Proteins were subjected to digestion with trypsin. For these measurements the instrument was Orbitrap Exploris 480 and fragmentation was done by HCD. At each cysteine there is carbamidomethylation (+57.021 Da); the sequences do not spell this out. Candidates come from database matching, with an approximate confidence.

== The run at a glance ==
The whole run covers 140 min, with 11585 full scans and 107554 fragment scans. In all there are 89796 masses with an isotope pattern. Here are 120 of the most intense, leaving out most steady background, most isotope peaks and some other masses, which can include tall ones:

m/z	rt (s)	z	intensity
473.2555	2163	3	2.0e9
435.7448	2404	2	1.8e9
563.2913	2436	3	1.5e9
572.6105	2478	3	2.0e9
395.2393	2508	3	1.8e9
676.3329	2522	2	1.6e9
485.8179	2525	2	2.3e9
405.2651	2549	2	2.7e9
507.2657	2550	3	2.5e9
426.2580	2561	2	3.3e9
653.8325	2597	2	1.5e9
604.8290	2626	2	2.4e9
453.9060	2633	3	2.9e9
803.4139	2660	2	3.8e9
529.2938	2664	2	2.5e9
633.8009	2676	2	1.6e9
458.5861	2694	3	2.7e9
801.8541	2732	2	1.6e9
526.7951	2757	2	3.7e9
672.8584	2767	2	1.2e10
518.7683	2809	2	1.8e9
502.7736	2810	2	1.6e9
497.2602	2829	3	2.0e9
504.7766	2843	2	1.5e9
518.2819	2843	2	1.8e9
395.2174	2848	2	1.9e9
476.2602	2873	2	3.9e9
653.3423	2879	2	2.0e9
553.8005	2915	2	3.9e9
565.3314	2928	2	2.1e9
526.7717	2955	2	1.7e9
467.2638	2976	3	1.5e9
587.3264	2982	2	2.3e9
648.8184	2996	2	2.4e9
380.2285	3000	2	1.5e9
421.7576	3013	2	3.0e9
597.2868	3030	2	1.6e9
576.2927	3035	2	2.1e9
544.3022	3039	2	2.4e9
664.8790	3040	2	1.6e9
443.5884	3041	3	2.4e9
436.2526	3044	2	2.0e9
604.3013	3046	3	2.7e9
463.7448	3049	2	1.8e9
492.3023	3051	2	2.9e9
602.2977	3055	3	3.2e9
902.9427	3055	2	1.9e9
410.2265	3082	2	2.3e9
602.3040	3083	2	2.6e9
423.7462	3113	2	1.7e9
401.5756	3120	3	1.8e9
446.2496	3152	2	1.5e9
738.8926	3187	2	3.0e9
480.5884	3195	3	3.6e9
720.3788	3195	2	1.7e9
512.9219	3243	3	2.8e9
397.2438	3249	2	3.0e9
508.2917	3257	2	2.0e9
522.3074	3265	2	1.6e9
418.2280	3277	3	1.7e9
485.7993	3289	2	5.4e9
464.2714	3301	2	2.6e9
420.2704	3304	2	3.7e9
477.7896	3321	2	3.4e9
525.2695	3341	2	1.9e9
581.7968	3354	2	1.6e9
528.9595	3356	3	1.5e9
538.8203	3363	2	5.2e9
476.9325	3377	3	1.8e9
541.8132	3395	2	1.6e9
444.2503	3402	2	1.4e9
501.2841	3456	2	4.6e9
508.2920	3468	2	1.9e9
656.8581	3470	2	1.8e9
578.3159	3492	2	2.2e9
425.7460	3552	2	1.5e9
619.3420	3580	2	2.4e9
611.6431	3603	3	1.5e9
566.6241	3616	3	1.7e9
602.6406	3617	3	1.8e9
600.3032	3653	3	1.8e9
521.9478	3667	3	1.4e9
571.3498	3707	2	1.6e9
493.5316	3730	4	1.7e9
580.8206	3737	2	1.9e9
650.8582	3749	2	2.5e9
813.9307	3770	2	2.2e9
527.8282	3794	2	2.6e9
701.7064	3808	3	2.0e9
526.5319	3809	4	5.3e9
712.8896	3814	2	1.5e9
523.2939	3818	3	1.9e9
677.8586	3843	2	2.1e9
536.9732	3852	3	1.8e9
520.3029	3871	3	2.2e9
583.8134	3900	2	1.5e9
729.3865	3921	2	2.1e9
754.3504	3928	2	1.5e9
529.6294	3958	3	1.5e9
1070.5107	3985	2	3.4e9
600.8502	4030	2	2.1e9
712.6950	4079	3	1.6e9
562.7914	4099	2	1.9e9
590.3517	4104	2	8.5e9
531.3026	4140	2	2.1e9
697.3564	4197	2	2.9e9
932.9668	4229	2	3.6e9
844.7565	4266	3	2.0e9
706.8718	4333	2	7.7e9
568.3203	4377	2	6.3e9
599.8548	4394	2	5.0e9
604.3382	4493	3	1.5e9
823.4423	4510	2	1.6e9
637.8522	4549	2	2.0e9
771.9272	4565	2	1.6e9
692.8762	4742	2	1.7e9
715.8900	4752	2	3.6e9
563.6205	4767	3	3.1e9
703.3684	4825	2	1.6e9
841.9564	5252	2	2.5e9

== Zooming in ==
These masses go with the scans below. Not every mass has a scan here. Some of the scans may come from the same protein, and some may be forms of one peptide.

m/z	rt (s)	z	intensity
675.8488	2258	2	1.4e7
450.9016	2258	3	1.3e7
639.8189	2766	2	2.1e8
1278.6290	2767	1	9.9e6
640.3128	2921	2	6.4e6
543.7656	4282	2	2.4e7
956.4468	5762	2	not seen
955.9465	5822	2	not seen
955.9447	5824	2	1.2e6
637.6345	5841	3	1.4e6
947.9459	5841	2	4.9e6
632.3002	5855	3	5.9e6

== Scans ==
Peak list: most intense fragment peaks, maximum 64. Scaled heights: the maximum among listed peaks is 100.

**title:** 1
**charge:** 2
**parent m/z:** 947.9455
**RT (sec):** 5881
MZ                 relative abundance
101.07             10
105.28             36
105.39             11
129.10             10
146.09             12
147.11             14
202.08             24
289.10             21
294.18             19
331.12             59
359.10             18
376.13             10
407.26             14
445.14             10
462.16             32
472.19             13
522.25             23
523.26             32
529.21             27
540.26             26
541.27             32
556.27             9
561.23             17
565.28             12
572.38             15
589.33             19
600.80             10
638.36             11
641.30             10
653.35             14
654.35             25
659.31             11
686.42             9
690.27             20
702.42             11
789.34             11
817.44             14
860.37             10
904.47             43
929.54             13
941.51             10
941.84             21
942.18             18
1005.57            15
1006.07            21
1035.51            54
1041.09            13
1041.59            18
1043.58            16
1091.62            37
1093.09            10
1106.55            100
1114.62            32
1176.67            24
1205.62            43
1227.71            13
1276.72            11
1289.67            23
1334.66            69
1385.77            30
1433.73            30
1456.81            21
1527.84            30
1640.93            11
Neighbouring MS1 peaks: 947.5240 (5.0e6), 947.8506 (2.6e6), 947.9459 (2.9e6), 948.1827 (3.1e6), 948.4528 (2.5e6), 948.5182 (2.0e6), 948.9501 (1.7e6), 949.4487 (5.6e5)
Matched peaks: y1 +K (147.11); y5 (589.33); y6 +I (702.42); y7 +D (817.44); y8 +S (904.47); y9 +M (1035.51); y10 +A (1106.55); y11 +V (1205.62); y12 +E (1334.66); y13 +V (1433.73); b2 +SN (202.08); b3 +E (331.12); b4 +M (462.16); b5 +V (561.23); b6 +E (690.27); b7 +V (789.34); b8 +A (860.37); y1-H2O (129.10); y12-NH3 2+ (659.31); b4-NH3 (445.14); imm(Q) (101.07)
Shortlist: {"SNEMVEVAMSDISNQLK": "near certain"}
From: DUF4861 domain-containing protein (DWX27_14745, A0A3E4L2X4, Bacteroides intestinalis)
Probably mixed in: QCSLGITAGQLAIAAGTIANSGVNPVTKK (3+), giving b2 (289.10); b3 (376.13); y5 (572.38); y6 (686.42); y9 (929.54); y10 (1043.58); y11 (1114.62); y12 (1227.71); y14 (1385.77); y15 (1456.81); y16 (1527.84); y17 (1640.93)

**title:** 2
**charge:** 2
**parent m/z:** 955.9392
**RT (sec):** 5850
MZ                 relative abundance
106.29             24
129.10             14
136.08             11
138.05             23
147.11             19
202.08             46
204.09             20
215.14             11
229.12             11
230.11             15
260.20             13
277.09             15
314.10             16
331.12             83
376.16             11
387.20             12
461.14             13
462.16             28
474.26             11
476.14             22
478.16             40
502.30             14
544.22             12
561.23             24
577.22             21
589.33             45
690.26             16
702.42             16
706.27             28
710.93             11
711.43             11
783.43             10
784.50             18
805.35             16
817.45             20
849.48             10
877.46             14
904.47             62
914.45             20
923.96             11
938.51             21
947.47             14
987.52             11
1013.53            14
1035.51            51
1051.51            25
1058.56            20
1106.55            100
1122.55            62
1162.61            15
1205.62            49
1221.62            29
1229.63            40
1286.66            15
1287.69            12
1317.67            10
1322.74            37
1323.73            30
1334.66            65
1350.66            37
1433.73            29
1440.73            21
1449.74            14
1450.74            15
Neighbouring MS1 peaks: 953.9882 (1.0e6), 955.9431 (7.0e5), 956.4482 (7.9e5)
Against scan 1, the neutral mass is about 15.99 Da heavier. Shared peaks include that scan's y6, y7, y8, y9, y10, y11, y12 and y13. Moved by the same mass: that scan's b4 to 478.16, b5 to 577.22, b6 to 706.27.
Matched peaks: y1 +K (147.11); y2 +L (260.20); y4 +NQ (502.30); y5 +S (589.33); y6 +I (702.42); y7 +D (817.45); y8 +S (904.47); y9 +M (1035.51); y10 +A (1106.55); y11 +V (1205.62); y12 +E (1334.66); y13 +V (1433.73); b2 +SN (202.08); b3 +E (331.12); b4 +M(ox) (478.16); b5 +V (577.22); b6 +E (706.27); b7 +V (805.35); y1-H2O (129.10); b3-NH3 (314.10); b4-NH3 (461.14); int VE (229.12); int EM(ox) (277.09); int EM(ox)V (376.16)
Shortlist: {"SNEM(ox)VEVAMSDISNQLK": "very likely"}
From: DUF4861 domain-containing protein (DWX27_14745, A0A3E4L2X4, Bacteroides intestinalis)

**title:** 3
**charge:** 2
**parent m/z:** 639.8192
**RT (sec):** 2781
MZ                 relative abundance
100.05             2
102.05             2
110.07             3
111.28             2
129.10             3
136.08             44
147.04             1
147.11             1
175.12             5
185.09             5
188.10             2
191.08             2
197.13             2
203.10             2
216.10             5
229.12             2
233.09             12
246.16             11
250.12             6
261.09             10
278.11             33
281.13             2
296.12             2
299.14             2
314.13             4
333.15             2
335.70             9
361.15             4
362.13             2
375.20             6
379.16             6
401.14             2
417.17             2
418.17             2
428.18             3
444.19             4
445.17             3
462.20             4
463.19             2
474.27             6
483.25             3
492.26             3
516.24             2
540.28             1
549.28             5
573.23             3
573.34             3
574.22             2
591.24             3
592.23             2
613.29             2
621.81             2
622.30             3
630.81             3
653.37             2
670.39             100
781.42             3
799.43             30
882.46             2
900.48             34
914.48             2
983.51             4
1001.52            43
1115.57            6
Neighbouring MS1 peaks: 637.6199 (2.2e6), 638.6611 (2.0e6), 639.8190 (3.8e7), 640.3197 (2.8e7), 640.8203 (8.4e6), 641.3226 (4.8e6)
Matched peaks: y1 +R (175.12); y2 +A (246.16); y3 +E (375.20); y4 +V (474.27); y5 +V (573.34); y6 +P (670.39); y6 2+ (335.70); y7 +E (799.43); y8 +T (900.48); y9 +T (1001.52); y10 +N (1115.57); b2 +YN (278.11); b3 +T (379.16); y6-NH3 (653.37); y7-H2O (781.42); y8-H2O (882.46); y9-H2O (983.51); y9-H2O 2+ (492.26); y10-H2O 2+ (549.28); b2-NH3 (261.09); b3-H2O (361.15); b3-NH3 (362.13); b4-H2O (462.20); b4-NH3 (463.19); b5-H2O (591.24); b5-NH3 (592.23); a2 (250.12); parent-H2O 2+ (630.81); int TT-H2O (185.09); int NT-CO (188.10); int PV (197.13); int TT (203.10); int NT (216.10); imm(E) (102.05); imm(Y) (136.08)
Shortlist: {"YNTTEPVVEAR": "near certain"}
From: DUF4861 domain-containing protein (DWX27_14745, A0A3E4L2X4, Bacteroides intestinalis)

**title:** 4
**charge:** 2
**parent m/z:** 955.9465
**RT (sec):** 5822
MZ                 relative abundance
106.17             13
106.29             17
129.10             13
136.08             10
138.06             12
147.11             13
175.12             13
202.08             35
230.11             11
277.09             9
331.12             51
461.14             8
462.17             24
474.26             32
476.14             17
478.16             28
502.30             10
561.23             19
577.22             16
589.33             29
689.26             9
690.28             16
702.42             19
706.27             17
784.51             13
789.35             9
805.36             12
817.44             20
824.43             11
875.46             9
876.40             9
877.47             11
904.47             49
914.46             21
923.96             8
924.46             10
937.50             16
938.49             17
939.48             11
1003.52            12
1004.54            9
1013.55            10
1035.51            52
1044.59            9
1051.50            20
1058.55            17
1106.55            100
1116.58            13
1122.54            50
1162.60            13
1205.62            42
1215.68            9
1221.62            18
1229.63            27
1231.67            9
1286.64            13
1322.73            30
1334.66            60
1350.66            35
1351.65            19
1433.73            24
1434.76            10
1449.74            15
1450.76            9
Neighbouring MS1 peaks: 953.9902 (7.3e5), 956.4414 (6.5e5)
The same precursor as scan 2 and at about the same time. Recurring here: scan 2's y6, y7, y8, y9, y10, y11, y12 and y13.
Matched peaks: y1 +K (147.11); y4 +NQL (502.30); y5 +S (589.33); y6 +I (702.42); y7 +D (817.44); y8 +S (904.47); y9 +M (1035.51); y10 +A (1106.55); y11 +V (1205.62); y12 +E (1334.66); y13 +V (1433.73); b2 +SN (202.08); b3 +E (331.12); b4 +M(ox) (478.16); b5 +V (577.22); b6 +E (706.27); y1-H2O (129.10); b4-NH3 (461.14); int EM(ox) (277.09)
Shortlist: {"SNEM(ox)VEVAMSDISNQLK": "very likely", "SNEMVEVAM(ox)SDISNQLK": "long shot"}
The peaks do not settle the modification site.
From: DUF4861 domain-containing protein (DWX27_14745, A0A3E4L2X4, Bacteroides intestinalis)

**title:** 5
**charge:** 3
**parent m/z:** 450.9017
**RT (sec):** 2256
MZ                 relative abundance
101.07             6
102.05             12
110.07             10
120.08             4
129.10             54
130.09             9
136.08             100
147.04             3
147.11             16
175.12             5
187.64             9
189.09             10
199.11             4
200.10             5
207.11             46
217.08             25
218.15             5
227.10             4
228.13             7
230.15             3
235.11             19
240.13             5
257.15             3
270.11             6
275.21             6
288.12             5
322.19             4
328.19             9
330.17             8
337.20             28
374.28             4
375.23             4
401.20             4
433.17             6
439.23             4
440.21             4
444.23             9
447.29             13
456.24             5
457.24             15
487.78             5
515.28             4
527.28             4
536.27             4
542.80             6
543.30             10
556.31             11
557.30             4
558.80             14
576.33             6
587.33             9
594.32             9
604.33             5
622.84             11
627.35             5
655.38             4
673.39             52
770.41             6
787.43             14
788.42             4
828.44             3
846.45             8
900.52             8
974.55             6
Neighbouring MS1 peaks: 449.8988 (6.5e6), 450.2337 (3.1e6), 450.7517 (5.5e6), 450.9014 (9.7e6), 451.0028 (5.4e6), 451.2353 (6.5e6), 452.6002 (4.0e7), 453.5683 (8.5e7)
Matched peaks: y1 +K (147.11); y2 +A (218.15); y4 +TK (447.29); y5 +E (576.33); y6 +P (673.39); y6 2+ (337.20); y7 +N (787.43); y8 +L (900.52); y9 2+ +E (515.28); y10 2+ +S (558.80); y11 2+ +A (594.32); b2 +YA (235.11); y1-H2O (129.10); y1-NH3 (130.09); y6-H2O (655.38); y6-H2O 2+ (328.19); y7-NH3 (770.41); b4-H2O (433.17); a2 (207.11); int SE-CO (189.09); int PE-CO (199.11); int SE (217.08); int PE (227.10); int LN (228.13); int TK (230.15); int ASE-H2O (270.11); int ASE (288.12); int SEL (330.17); int ASEL (401.20); int PETK (456.24); int PETKA (527.28); imm(E) (102.05); imm(Y) (136.08)
Shortlist: {"YASELNPETKAK": "near certain"}
From: DUF4861 domain-containing protein (DWX27_14745, A0A3E4L2X4, Bacteroides intestinalis)

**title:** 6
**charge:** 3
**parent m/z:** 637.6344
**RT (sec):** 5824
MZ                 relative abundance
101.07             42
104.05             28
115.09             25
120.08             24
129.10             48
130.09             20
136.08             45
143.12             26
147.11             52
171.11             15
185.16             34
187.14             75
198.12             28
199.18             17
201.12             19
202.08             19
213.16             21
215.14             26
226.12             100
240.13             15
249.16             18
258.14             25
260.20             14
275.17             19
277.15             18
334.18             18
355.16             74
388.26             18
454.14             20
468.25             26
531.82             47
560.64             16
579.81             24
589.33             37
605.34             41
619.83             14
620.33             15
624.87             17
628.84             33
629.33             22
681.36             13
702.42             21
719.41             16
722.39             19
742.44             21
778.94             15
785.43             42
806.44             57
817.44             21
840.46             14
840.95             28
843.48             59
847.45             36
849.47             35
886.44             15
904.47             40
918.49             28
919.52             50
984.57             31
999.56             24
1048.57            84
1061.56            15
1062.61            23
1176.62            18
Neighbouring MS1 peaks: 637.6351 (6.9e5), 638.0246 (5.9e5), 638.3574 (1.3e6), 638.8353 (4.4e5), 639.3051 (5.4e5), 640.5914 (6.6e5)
Same neutral mass as scan 4, at another charge and at about the same time. A modification may sit on another residue here, which would move the fragments between the two sites. Shared peaks include that scan's b2, y1, y5, y6, y7 and y8.
Matched peaks: y1 +K (147.11); y2 +L (260.20); y3 +Q (388.26); y5 +SN (589.33); y6 +I (702.42); y7 +D (817.44); y8 +S (904.47); b2 +SN (202.08); y1-H2O (129.10); y1-NH3 (130.09); imm(Q) (101.07); imm(M) (104.05)
Shortlist: {"SNEMVEVAM(ox)SDISNQLK": "toss-up", "SNEM(ox)VEVAMSDISNQLK": "long shot"}
The peaks do not settle the modification site.
From: DUF4861 domain-containing protein (DWX27_14745, A0A3E4L2X4, Bacteroides intestinalis)

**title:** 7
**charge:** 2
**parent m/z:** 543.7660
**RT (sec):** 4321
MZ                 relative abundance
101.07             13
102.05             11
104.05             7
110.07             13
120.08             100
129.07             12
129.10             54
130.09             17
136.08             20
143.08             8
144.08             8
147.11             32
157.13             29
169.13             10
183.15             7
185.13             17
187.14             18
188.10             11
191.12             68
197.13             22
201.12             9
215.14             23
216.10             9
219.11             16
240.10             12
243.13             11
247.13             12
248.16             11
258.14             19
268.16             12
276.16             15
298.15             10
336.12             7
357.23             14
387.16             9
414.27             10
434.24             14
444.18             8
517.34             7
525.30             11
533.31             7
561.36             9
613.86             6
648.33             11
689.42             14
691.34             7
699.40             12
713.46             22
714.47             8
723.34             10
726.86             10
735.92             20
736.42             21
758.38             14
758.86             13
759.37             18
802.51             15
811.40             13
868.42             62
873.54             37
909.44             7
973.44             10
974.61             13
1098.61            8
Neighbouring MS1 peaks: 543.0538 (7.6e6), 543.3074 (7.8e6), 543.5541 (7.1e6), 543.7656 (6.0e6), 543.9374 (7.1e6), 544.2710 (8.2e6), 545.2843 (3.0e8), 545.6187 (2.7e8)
Matched peaks: y1 +K (147.11); y2 +T (248.16); y3 +W (434.24); y4 +V (533.31); y5 +D (648.33); y6 +Y (811.40); y7 +G (868.42); b2 +AF (219.11); y1-H2O (129.10); y1-NH3 (130.09); a2 (191.12); int GYD (336.12); imm(F) (120.08); imm(Y) (136.08)
Shortlist: {"AFGYDVWTK": "near certain"}
From: DUF4861 domain-containing protein (DWX27_14745, A0A3E4L2X4, Bacteroides intestinalis)
Probably mixed in: LTALQSLITK (2+), giving b2 (215.14); y5 (561.36); y6 (689.42); y7 (802.51); y8 (873.54)

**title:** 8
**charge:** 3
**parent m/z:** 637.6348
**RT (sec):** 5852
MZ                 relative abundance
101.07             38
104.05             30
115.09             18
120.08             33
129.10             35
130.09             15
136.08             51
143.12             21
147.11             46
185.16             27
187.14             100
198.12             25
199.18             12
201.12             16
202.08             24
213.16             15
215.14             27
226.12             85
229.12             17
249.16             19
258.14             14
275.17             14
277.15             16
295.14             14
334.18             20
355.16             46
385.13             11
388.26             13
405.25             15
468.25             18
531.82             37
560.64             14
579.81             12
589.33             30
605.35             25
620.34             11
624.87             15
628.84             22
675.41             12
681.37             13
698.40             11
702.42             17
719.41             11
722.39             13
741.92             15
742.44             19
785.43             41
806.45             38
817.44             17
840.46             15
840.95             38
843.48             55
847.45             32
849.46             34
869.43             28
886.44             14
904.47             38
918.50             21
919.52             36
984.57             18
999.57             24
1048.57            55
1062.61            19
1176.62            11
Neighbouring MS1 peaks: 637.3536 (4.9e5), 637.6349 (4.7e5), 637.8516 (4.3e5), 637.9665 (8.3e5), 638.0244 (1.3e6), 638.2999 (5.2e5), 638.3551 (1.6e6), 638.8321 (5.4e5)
Same neutral mass as scan 4, at another charge. A modification may sit on another residue here, which would move the fragments between the two sites. The peaks in common include that scan's b2, y1, y5, y6, y7 and y8.
Matched peaks: y1 +K (147.11); y3 +QL (388.26); y5 +SN (589.33); y6 +I (702.42); y7 +D (817.44); y8 +S (904.47); b2 +SN (202.08); y1-H2O (129.10); y1-NH3 (130.09); imm(Q) (101.07); imm(M) (104.05)
Shortlist: {"SNEMVEVAM(ox)SDISNQLK": "toss-up", "SNEM(ox)VEVAMSDISNQLK": "long shot"}
The peaks do not settle the modification site.
From: DUF4861 domain-containing protein (DWX27_14745, A0A3E4L2X4, Bacteroides intestinalis)

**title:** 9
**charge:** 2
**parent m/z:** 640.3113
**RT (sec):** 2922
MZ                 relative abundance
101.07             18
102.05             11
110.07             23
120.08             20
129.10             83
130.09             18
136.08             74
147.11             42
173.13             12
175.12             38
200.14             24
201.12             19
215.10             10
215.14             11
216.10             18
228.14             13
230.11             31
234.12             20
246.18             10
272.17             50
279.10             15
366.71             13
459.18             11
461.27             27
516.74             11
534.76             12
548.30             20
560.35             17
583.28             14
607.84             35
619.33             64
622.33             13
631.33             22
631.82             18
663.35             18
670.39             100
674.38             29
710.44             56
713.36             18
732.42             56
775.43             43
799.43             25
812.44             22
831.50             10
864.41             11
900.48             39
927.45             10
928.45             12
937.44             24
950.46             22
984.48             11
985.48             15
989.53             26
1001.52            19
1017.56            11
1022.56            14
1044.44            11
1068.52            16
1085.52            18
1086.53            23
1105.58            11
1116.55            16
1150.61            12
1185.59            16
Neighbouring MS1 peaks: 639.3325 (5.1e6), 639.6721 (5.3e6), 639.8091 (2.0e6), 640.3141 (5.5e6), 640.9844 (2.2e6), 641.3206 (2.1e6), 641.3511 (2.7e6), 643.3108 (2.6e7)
Against scan 3, the neutral mass is about 0.98 Da heavier. Recurring here: scan 3's y1, y6, y7, y8 and y9. Shifted by that mass: scan 3's b2 to 279.10, y10 to 1116.55.
Matched peaks: y1 +R (175.12); y6 (670.39); y7 +E (799.43); y8 +T (900.48); y9 +T (1001.52); y10 +N(deam) (1116.55); b2 +YN(deam) (279.10); imm(E) (102.05); imm(Y) (136.08)
Shortlist: {"YN(deam)TTEPVVEAR": "near certain"}
From: DUF4861 domain-containing protein (DWX27_14745, A0A3E4L2X4, Bacteroides intestinalis)

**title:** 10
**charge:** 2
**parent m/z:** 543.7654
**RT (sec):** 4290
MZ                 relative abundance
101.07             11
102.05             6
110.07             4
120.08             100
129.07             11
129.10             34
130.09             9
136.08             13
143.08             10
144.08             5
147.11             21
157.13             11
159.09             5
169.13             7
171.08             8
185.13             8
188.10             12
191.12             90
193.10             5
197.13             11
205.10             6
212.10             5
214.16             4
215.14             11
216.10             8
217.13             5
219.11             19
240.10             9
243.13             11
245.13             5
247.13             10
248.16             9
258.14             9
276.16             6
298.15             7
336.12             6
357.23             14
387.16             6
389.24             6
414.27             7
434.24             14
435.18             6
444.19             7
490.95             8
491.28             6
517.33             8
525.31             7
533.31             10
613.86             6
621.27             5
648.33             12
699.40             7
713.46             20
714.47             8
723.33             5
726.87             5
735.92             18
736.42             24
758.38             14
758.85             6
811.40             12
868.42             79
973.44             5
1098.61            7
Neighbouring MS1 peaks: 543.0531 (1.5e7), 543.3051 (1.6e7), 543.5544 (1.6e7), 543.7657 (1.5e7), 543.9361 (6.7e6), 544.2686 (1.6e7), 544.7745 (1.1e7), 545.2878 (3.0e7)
Same precursor as scan 7. Recurring here: that scan's b2, y1, y2, y3, y4, y5, y6 and y7.
Matched peaks: y1 +K (147.11); y2 +T (248.16); y3 +W (434.24); y4 +V (533.31); y5 +D (648.33); y6 +Y (811.40); y7 +G (868.42); b2 +AF (219.11); y1-H2O (129.10); y1-NH3 (130.09); a2 (191.12); int FG (205.10); int GYD (336.12); imm(F) (120.08); imm(Y) (136.08); imm(W) (159.09)
Shortlist: {"AFGYDVWTK": "near certain"}
From: DUF4861 domain-containing protein (DWX27_14745, A0A3E4L2X4, Bacteroides intestinalis)
Probably mixed in: NTQLEIPFKGNVDPVKLEK (4+), giving b2 (216.10); y3 (389.24); y4 (517.33); y6 (713.46); y10 (1098.61)

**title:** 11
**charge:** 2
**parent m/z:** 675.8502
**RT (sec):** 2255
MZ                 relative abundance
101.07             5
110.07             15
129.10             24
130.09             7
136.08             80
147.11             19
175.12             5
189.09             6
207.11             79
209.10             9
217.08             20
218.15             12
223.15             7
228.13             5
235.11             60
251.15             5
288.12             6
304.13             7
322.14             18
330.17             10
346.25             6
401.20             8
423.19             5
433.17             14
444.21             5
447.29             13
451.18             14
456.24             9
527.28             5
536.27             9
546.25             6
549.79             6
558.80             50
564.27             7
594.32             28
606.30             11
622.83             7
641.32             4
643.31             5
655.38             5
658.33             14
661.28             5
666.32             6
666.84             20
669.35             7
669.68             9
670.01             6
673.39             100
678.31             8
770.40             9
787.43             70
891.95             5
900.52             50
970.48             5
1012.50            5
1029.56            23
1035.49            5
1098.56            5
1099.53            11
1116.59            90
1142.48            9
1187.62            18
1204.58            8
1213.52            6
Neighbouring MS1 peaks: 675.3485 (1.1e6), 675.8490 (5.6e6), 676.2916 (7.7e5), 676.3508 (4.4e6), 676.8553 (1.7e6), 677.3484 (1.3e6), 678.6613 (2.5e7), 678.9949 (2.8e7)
The same neutral mass as scan 5, at another charge and at about the same time. The peaks in common include that scan's y1, y2, y4, y6, y7, y8, y10 2+ and y11 2+.
Matched peaks: y1 +K (147.11); y2 +A (218.15); y4 +TK (447.29); y6 +PE (673.39); y7 +N (787.43); y8 +L (900.52); y9 +E (1029.56); y10 +S (1116.59); y10 2+ (558.80); y11 +A (1187.62); y11 2+ (594.32); b2 +YA (235.11); b3 +S (322.14); b4 +E (451.18); b5 +L (564.27); b6 +N (678.31); b11 (1204.58); y1-H2O (129.10); y1-NH3 (130.09); y6-H2O (655.38); y7-NH3 (770.40); y10-H2O 2+ (549.79); b3-H2O (304.13); b4-H2O (433.17); b5-H2O (546.25); b6-NH3 (661.28); a2 (207.11); a4 (423.19); a5 (536.27); parent-H2O 2+ (666.84); int SE-CO (189.09); int SE (217.08); int LN (228.13); int ASE (288.12); int SEL (330.17); int ASEL (401.20); int SELN (444.21); int PETK (456.24); int PETKA (527.28); imm(Y) (136.08)
Shortlist: {"YASELNPETKAK": "near certain"}
From: DUF4861 domain-containing protein (DWX27_14745, A0A3E4L2X4, Bacteroides intestinalis)

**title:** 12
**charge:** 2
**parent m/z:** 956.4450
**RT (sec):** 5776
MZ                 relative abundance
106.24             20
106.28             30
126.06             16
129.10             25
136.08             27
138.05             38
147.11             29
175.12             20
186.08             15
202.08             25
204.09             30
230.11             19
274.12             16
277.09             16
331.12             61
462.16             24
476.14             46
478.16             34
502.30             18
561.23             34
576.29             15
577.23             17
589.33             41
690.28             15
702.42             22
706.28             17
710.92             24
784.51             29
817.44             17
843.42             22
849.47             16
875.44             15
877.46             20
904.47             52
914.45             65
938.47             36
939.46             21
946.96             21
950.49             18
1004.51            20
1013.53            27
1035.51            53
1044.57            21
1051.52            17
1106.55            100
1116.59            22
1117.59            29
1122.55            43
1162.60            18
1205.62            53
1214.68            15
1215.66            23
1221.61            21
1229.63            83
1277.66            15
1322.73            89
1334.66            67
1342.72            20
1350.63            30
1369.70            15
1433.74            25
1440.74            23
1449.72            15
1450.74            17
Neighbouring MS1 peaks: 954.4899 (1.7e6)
Matched peaks: y1 +K (147.11); y4 +NQL (502.30); y5 +S (589.33); y6 +I (702.42); y7 +D (817.44); y8 +S (904.47); y9 +M (1035.51); y10 +A (1106.55); y11 +V (1205.62); y12 +E (1334.66); y13 +V (1433.74); b2 +SN (202.08); b3 +E (331.12); b4 +M(ox) (478.16); b5 +V (577.23); b6 +E (706.28); y1-H2O (129.10)
Shortlist: {"SNEM(ox)VEVAMSDISNQLK selected as M+1": "near certain"}
From: DUF4861 domain-containing protein (DWX27_14745, A0A3E4L2X4, Bacteroides intestinalis)

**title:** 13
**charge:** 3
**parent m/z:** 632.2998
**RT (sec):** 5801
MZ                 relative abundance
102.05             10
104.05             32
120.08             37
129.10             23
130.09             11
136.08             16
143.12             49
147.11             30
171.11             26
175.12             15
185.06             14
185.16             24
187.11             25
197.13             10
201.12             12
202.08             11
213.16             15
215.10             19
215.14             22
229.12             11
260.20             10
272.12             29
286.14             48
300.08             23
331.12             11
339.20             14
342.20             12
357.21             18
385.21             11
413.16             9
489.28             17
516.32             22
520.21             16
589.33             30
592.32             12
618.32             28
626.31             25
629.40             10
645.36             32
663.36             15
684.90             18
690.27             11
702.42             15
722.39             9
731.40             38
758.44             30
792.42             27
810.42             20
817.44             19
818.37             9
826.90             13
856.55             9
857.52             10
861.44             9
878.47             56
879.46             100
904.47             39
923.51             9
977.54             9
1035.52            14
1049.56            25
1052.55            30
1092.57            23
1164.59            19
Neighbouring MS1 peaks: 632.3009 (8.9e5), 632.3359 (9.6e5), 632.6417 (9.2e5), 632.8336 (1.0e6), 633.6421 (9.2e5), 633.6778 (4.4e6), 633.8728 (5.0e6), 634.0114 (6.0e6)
The same neutral mass as scan 1, in a different charge state. The peaks in common include scan 1's b3, b6, y1, y5, y6, y7, y8 and y9.
Matched peaks: y1 +K (147.11); y2 +L (260.20); y5 +SNQ (589.33); y6 +I (702.42); y7 +D (817.44); y8 +S (904.47); y9 +M (1035.52); b2 +SN (202.08); b3 +E (331.12); b6 +MVE (690.27); y1-H2O (129.10); y1-NH3 (130.09); b2-NH3 (185.06); imm(E) (102.05); imm(M) (104.05)
Shortlist: {"SNEMVEVAMSDISNQLK": "near certain"}
From: DUF4861 domain-containing protein (DWX27_14745, A0A3E4L2X4, Bacteroides intestinalis)
Probably mixed in: GIDVFLESLNR (2+), giving b2 (171.11); y1 (175.12); b3 (286.14); b4 (385.21); y4 (489.28); y5 (618.32); b6 (645.36); y6 (731.40); b8 (861.44); y7 (878.47); y8 (977.54); y9 (1092.57)

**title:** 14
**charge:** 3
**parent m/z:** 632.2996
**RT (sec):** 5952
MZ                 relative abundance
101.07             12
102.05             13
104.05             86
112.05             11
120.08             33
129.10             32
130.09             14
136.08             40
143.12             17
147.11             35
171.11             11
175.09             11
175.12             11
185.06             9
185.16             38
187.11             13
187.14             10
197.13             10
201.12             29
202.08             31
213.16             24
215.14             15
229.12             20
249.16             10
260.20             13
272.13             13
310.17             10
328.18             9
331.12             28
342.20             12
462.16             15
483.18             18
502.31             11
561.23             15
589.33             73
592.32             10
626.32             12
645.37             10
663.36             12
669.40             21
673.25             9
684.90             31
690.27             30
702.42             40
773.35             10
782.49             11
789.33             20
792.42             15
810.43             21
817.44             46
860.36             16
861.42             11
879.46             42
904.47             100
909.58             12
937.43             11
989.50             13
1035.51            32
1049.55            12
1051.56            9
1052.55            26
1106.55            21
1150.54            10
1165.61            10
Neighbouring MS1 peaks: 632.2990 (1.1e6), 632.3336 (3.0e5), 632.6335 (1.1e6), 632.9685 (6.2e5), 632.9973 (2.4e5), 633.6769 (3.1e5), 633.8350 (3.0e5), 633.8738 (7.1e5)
Same neutral mass as scan 1, at another charge. Shared peaks include that scan's b6, y1, y5, y6, y7, y8, y9 and y10.
Matched peaks: y1 +K (147.11); y2 +L (260.20); y4 +NQ (502.31); y5 +S (589.33); y6 +I (702.42); y7 +D (817.44); y8 +S (904.47); y9 +M (1035.51); y10 +A (1106.55); b2 +SN (202.08); b3 +E (331.12); b4 +M (462.16); b5 +V (561.23); b6 +E (690.27); y1-H2O (129.10); y1-NH3 (130.09); b2-NH3 (185.06); b6-NH3 (673.25); int VA-CO (143.12); int VA (171.11); int IS (201.12); int VE (229.12); int VEV-H2O (310.17); int VEV (328.18); imm(Q) (101.07); imm(E) (102.05); imm(M) (104.05)
Shortlist: {"SNEMVEVAMSDISNQLK": "near certain"}
From: DUF4861 domain-containing protein (DWX27_14745, A0A3E4L2X4, Bacteroides intestinalis)

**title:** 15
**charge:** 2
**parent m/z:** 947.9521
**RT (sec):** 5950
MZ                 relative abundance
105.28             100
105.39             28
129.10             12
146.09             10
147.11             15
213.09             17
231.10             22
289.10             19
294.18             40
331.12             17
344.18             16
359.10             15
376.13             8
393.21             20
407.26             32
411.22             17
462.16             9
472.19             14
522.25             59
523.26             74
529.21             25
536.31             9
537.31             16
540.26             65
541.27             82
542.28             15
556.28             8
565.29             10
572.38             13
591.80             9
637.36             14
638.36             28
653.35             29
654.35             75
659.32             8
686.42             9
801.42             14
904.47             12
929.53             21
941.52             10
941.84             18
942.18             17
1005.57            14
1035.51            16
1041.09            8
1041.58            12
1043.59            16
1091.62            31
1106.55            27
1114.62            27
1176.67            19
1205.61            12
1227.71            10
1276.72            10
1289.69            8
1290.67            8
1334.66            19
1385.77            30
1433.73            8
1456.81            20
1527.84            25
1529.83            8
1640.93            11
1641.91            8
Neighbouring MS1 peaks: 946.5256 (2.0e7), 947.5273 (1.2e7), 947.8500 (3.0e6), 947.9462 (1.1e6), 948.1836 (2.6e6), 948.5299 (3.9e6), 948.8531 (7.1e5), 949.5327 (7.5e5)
Same neutral mass as scan 13, in a different charge state, but 2 min later. The peaks in common include scan 13's b3, y1, y8 and y9.
Matched peaks: y1 +K (147.11); y8 (904.47); y9 +M (1035.51); y10 +A (1106.55); y11 +V (1205.61); y12 +E (1334.66); y13 +V (1433.73); b3 +SNE (331.12); b4 +M (462.16); y1-H2O (129.10); y12-NH3 2+ (659.32)
Shortlist: {"SNEMVEVAMSDISNQLK": "very likely", "SNEMVEVAM(ox)SDIANQLK": "long shot"}
More than one peptide fits the precursor and some of the fragments.
From: DUF4861 domain-containing protein (DWX27_14745, A0A3E4L2X4, Bacteroides intestinalis)
Probably mixed in: QCSLGITAGQLAIAAGTIANSGVNPVTKK (3+), giving b2 (289.10); b3 (376.13); y5 (572.38); y6 (686.42); y10 (1043.59); y11 (1114.62); y14 (1385.77); y15 (1456.81); y16 (1527.84); y17 (1640.93)

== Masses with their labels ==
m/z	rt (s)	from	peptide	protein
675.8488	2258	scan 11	YASELNPETKAK	DUF4861 domain-containing protein (A0A3E4L2X4)
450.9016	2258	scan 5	YASELNPETKAK	DUF4861 domain-containing protein (A0A3E4L2X4)
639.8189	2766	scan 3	YNTTEPVVEAR	DUF4861 domain-containing protein (A0A3E4L2X4)
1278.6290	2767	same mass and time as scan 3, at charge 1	YNTTEPVVEAR	DUF4861 domain-containing protein (A0A3E4L2X4)
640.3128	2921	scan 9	YN(deam)TTEPVVEAR	DUF4861 domain-containing protein (A0A3E4L2X4)
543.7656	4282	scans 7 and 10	AFGYDVWTK	DUF4861 domain-containing protein (A0A3E4L2X4)
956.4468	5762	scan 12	SNEM(ox)VEVAMSDISNQLK selected as M+1	DUF4861 domain-containing protein (A0A3E4L2X4)
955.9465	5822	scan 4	SNEM(ox)VEVAMSDISNQLK (site uncertain)	DUF4861 domain-containing protein (A0A3E4L2X4)
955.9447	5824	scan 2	SNEM(ox)VEVAMSDISNQLK	DUF4861 domain-containing protein (A0A3E4L2X4)
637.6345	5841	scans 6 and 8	SNEMVEVAM(ox)SDISNQLK (site uncertain)	DUF4861 domain-containing protein (A0A3E4L2X4)
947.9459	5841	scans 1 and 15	SNEMVEVAMSDISNQLK	DUF4861 domain-containing protein (A0A3E4L2X4)
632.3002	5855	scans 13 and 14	SNEMVEVAMSDISNQLK	DUF4861 domain-containing protein (A0A3E4L2X4)

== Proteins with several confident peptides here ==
- Scans 1, 2, 3, 4, 5, 6, 7, 8, 9, 10, 11, 12, 13, 14 and 15: 4 peptides of DUF4861 domain-containing protein (DWX27_14745, A0A3E4L2X4, Bacteroides intestinalis). These scans cover residues 37-53 and 143-174 of its 414 residues.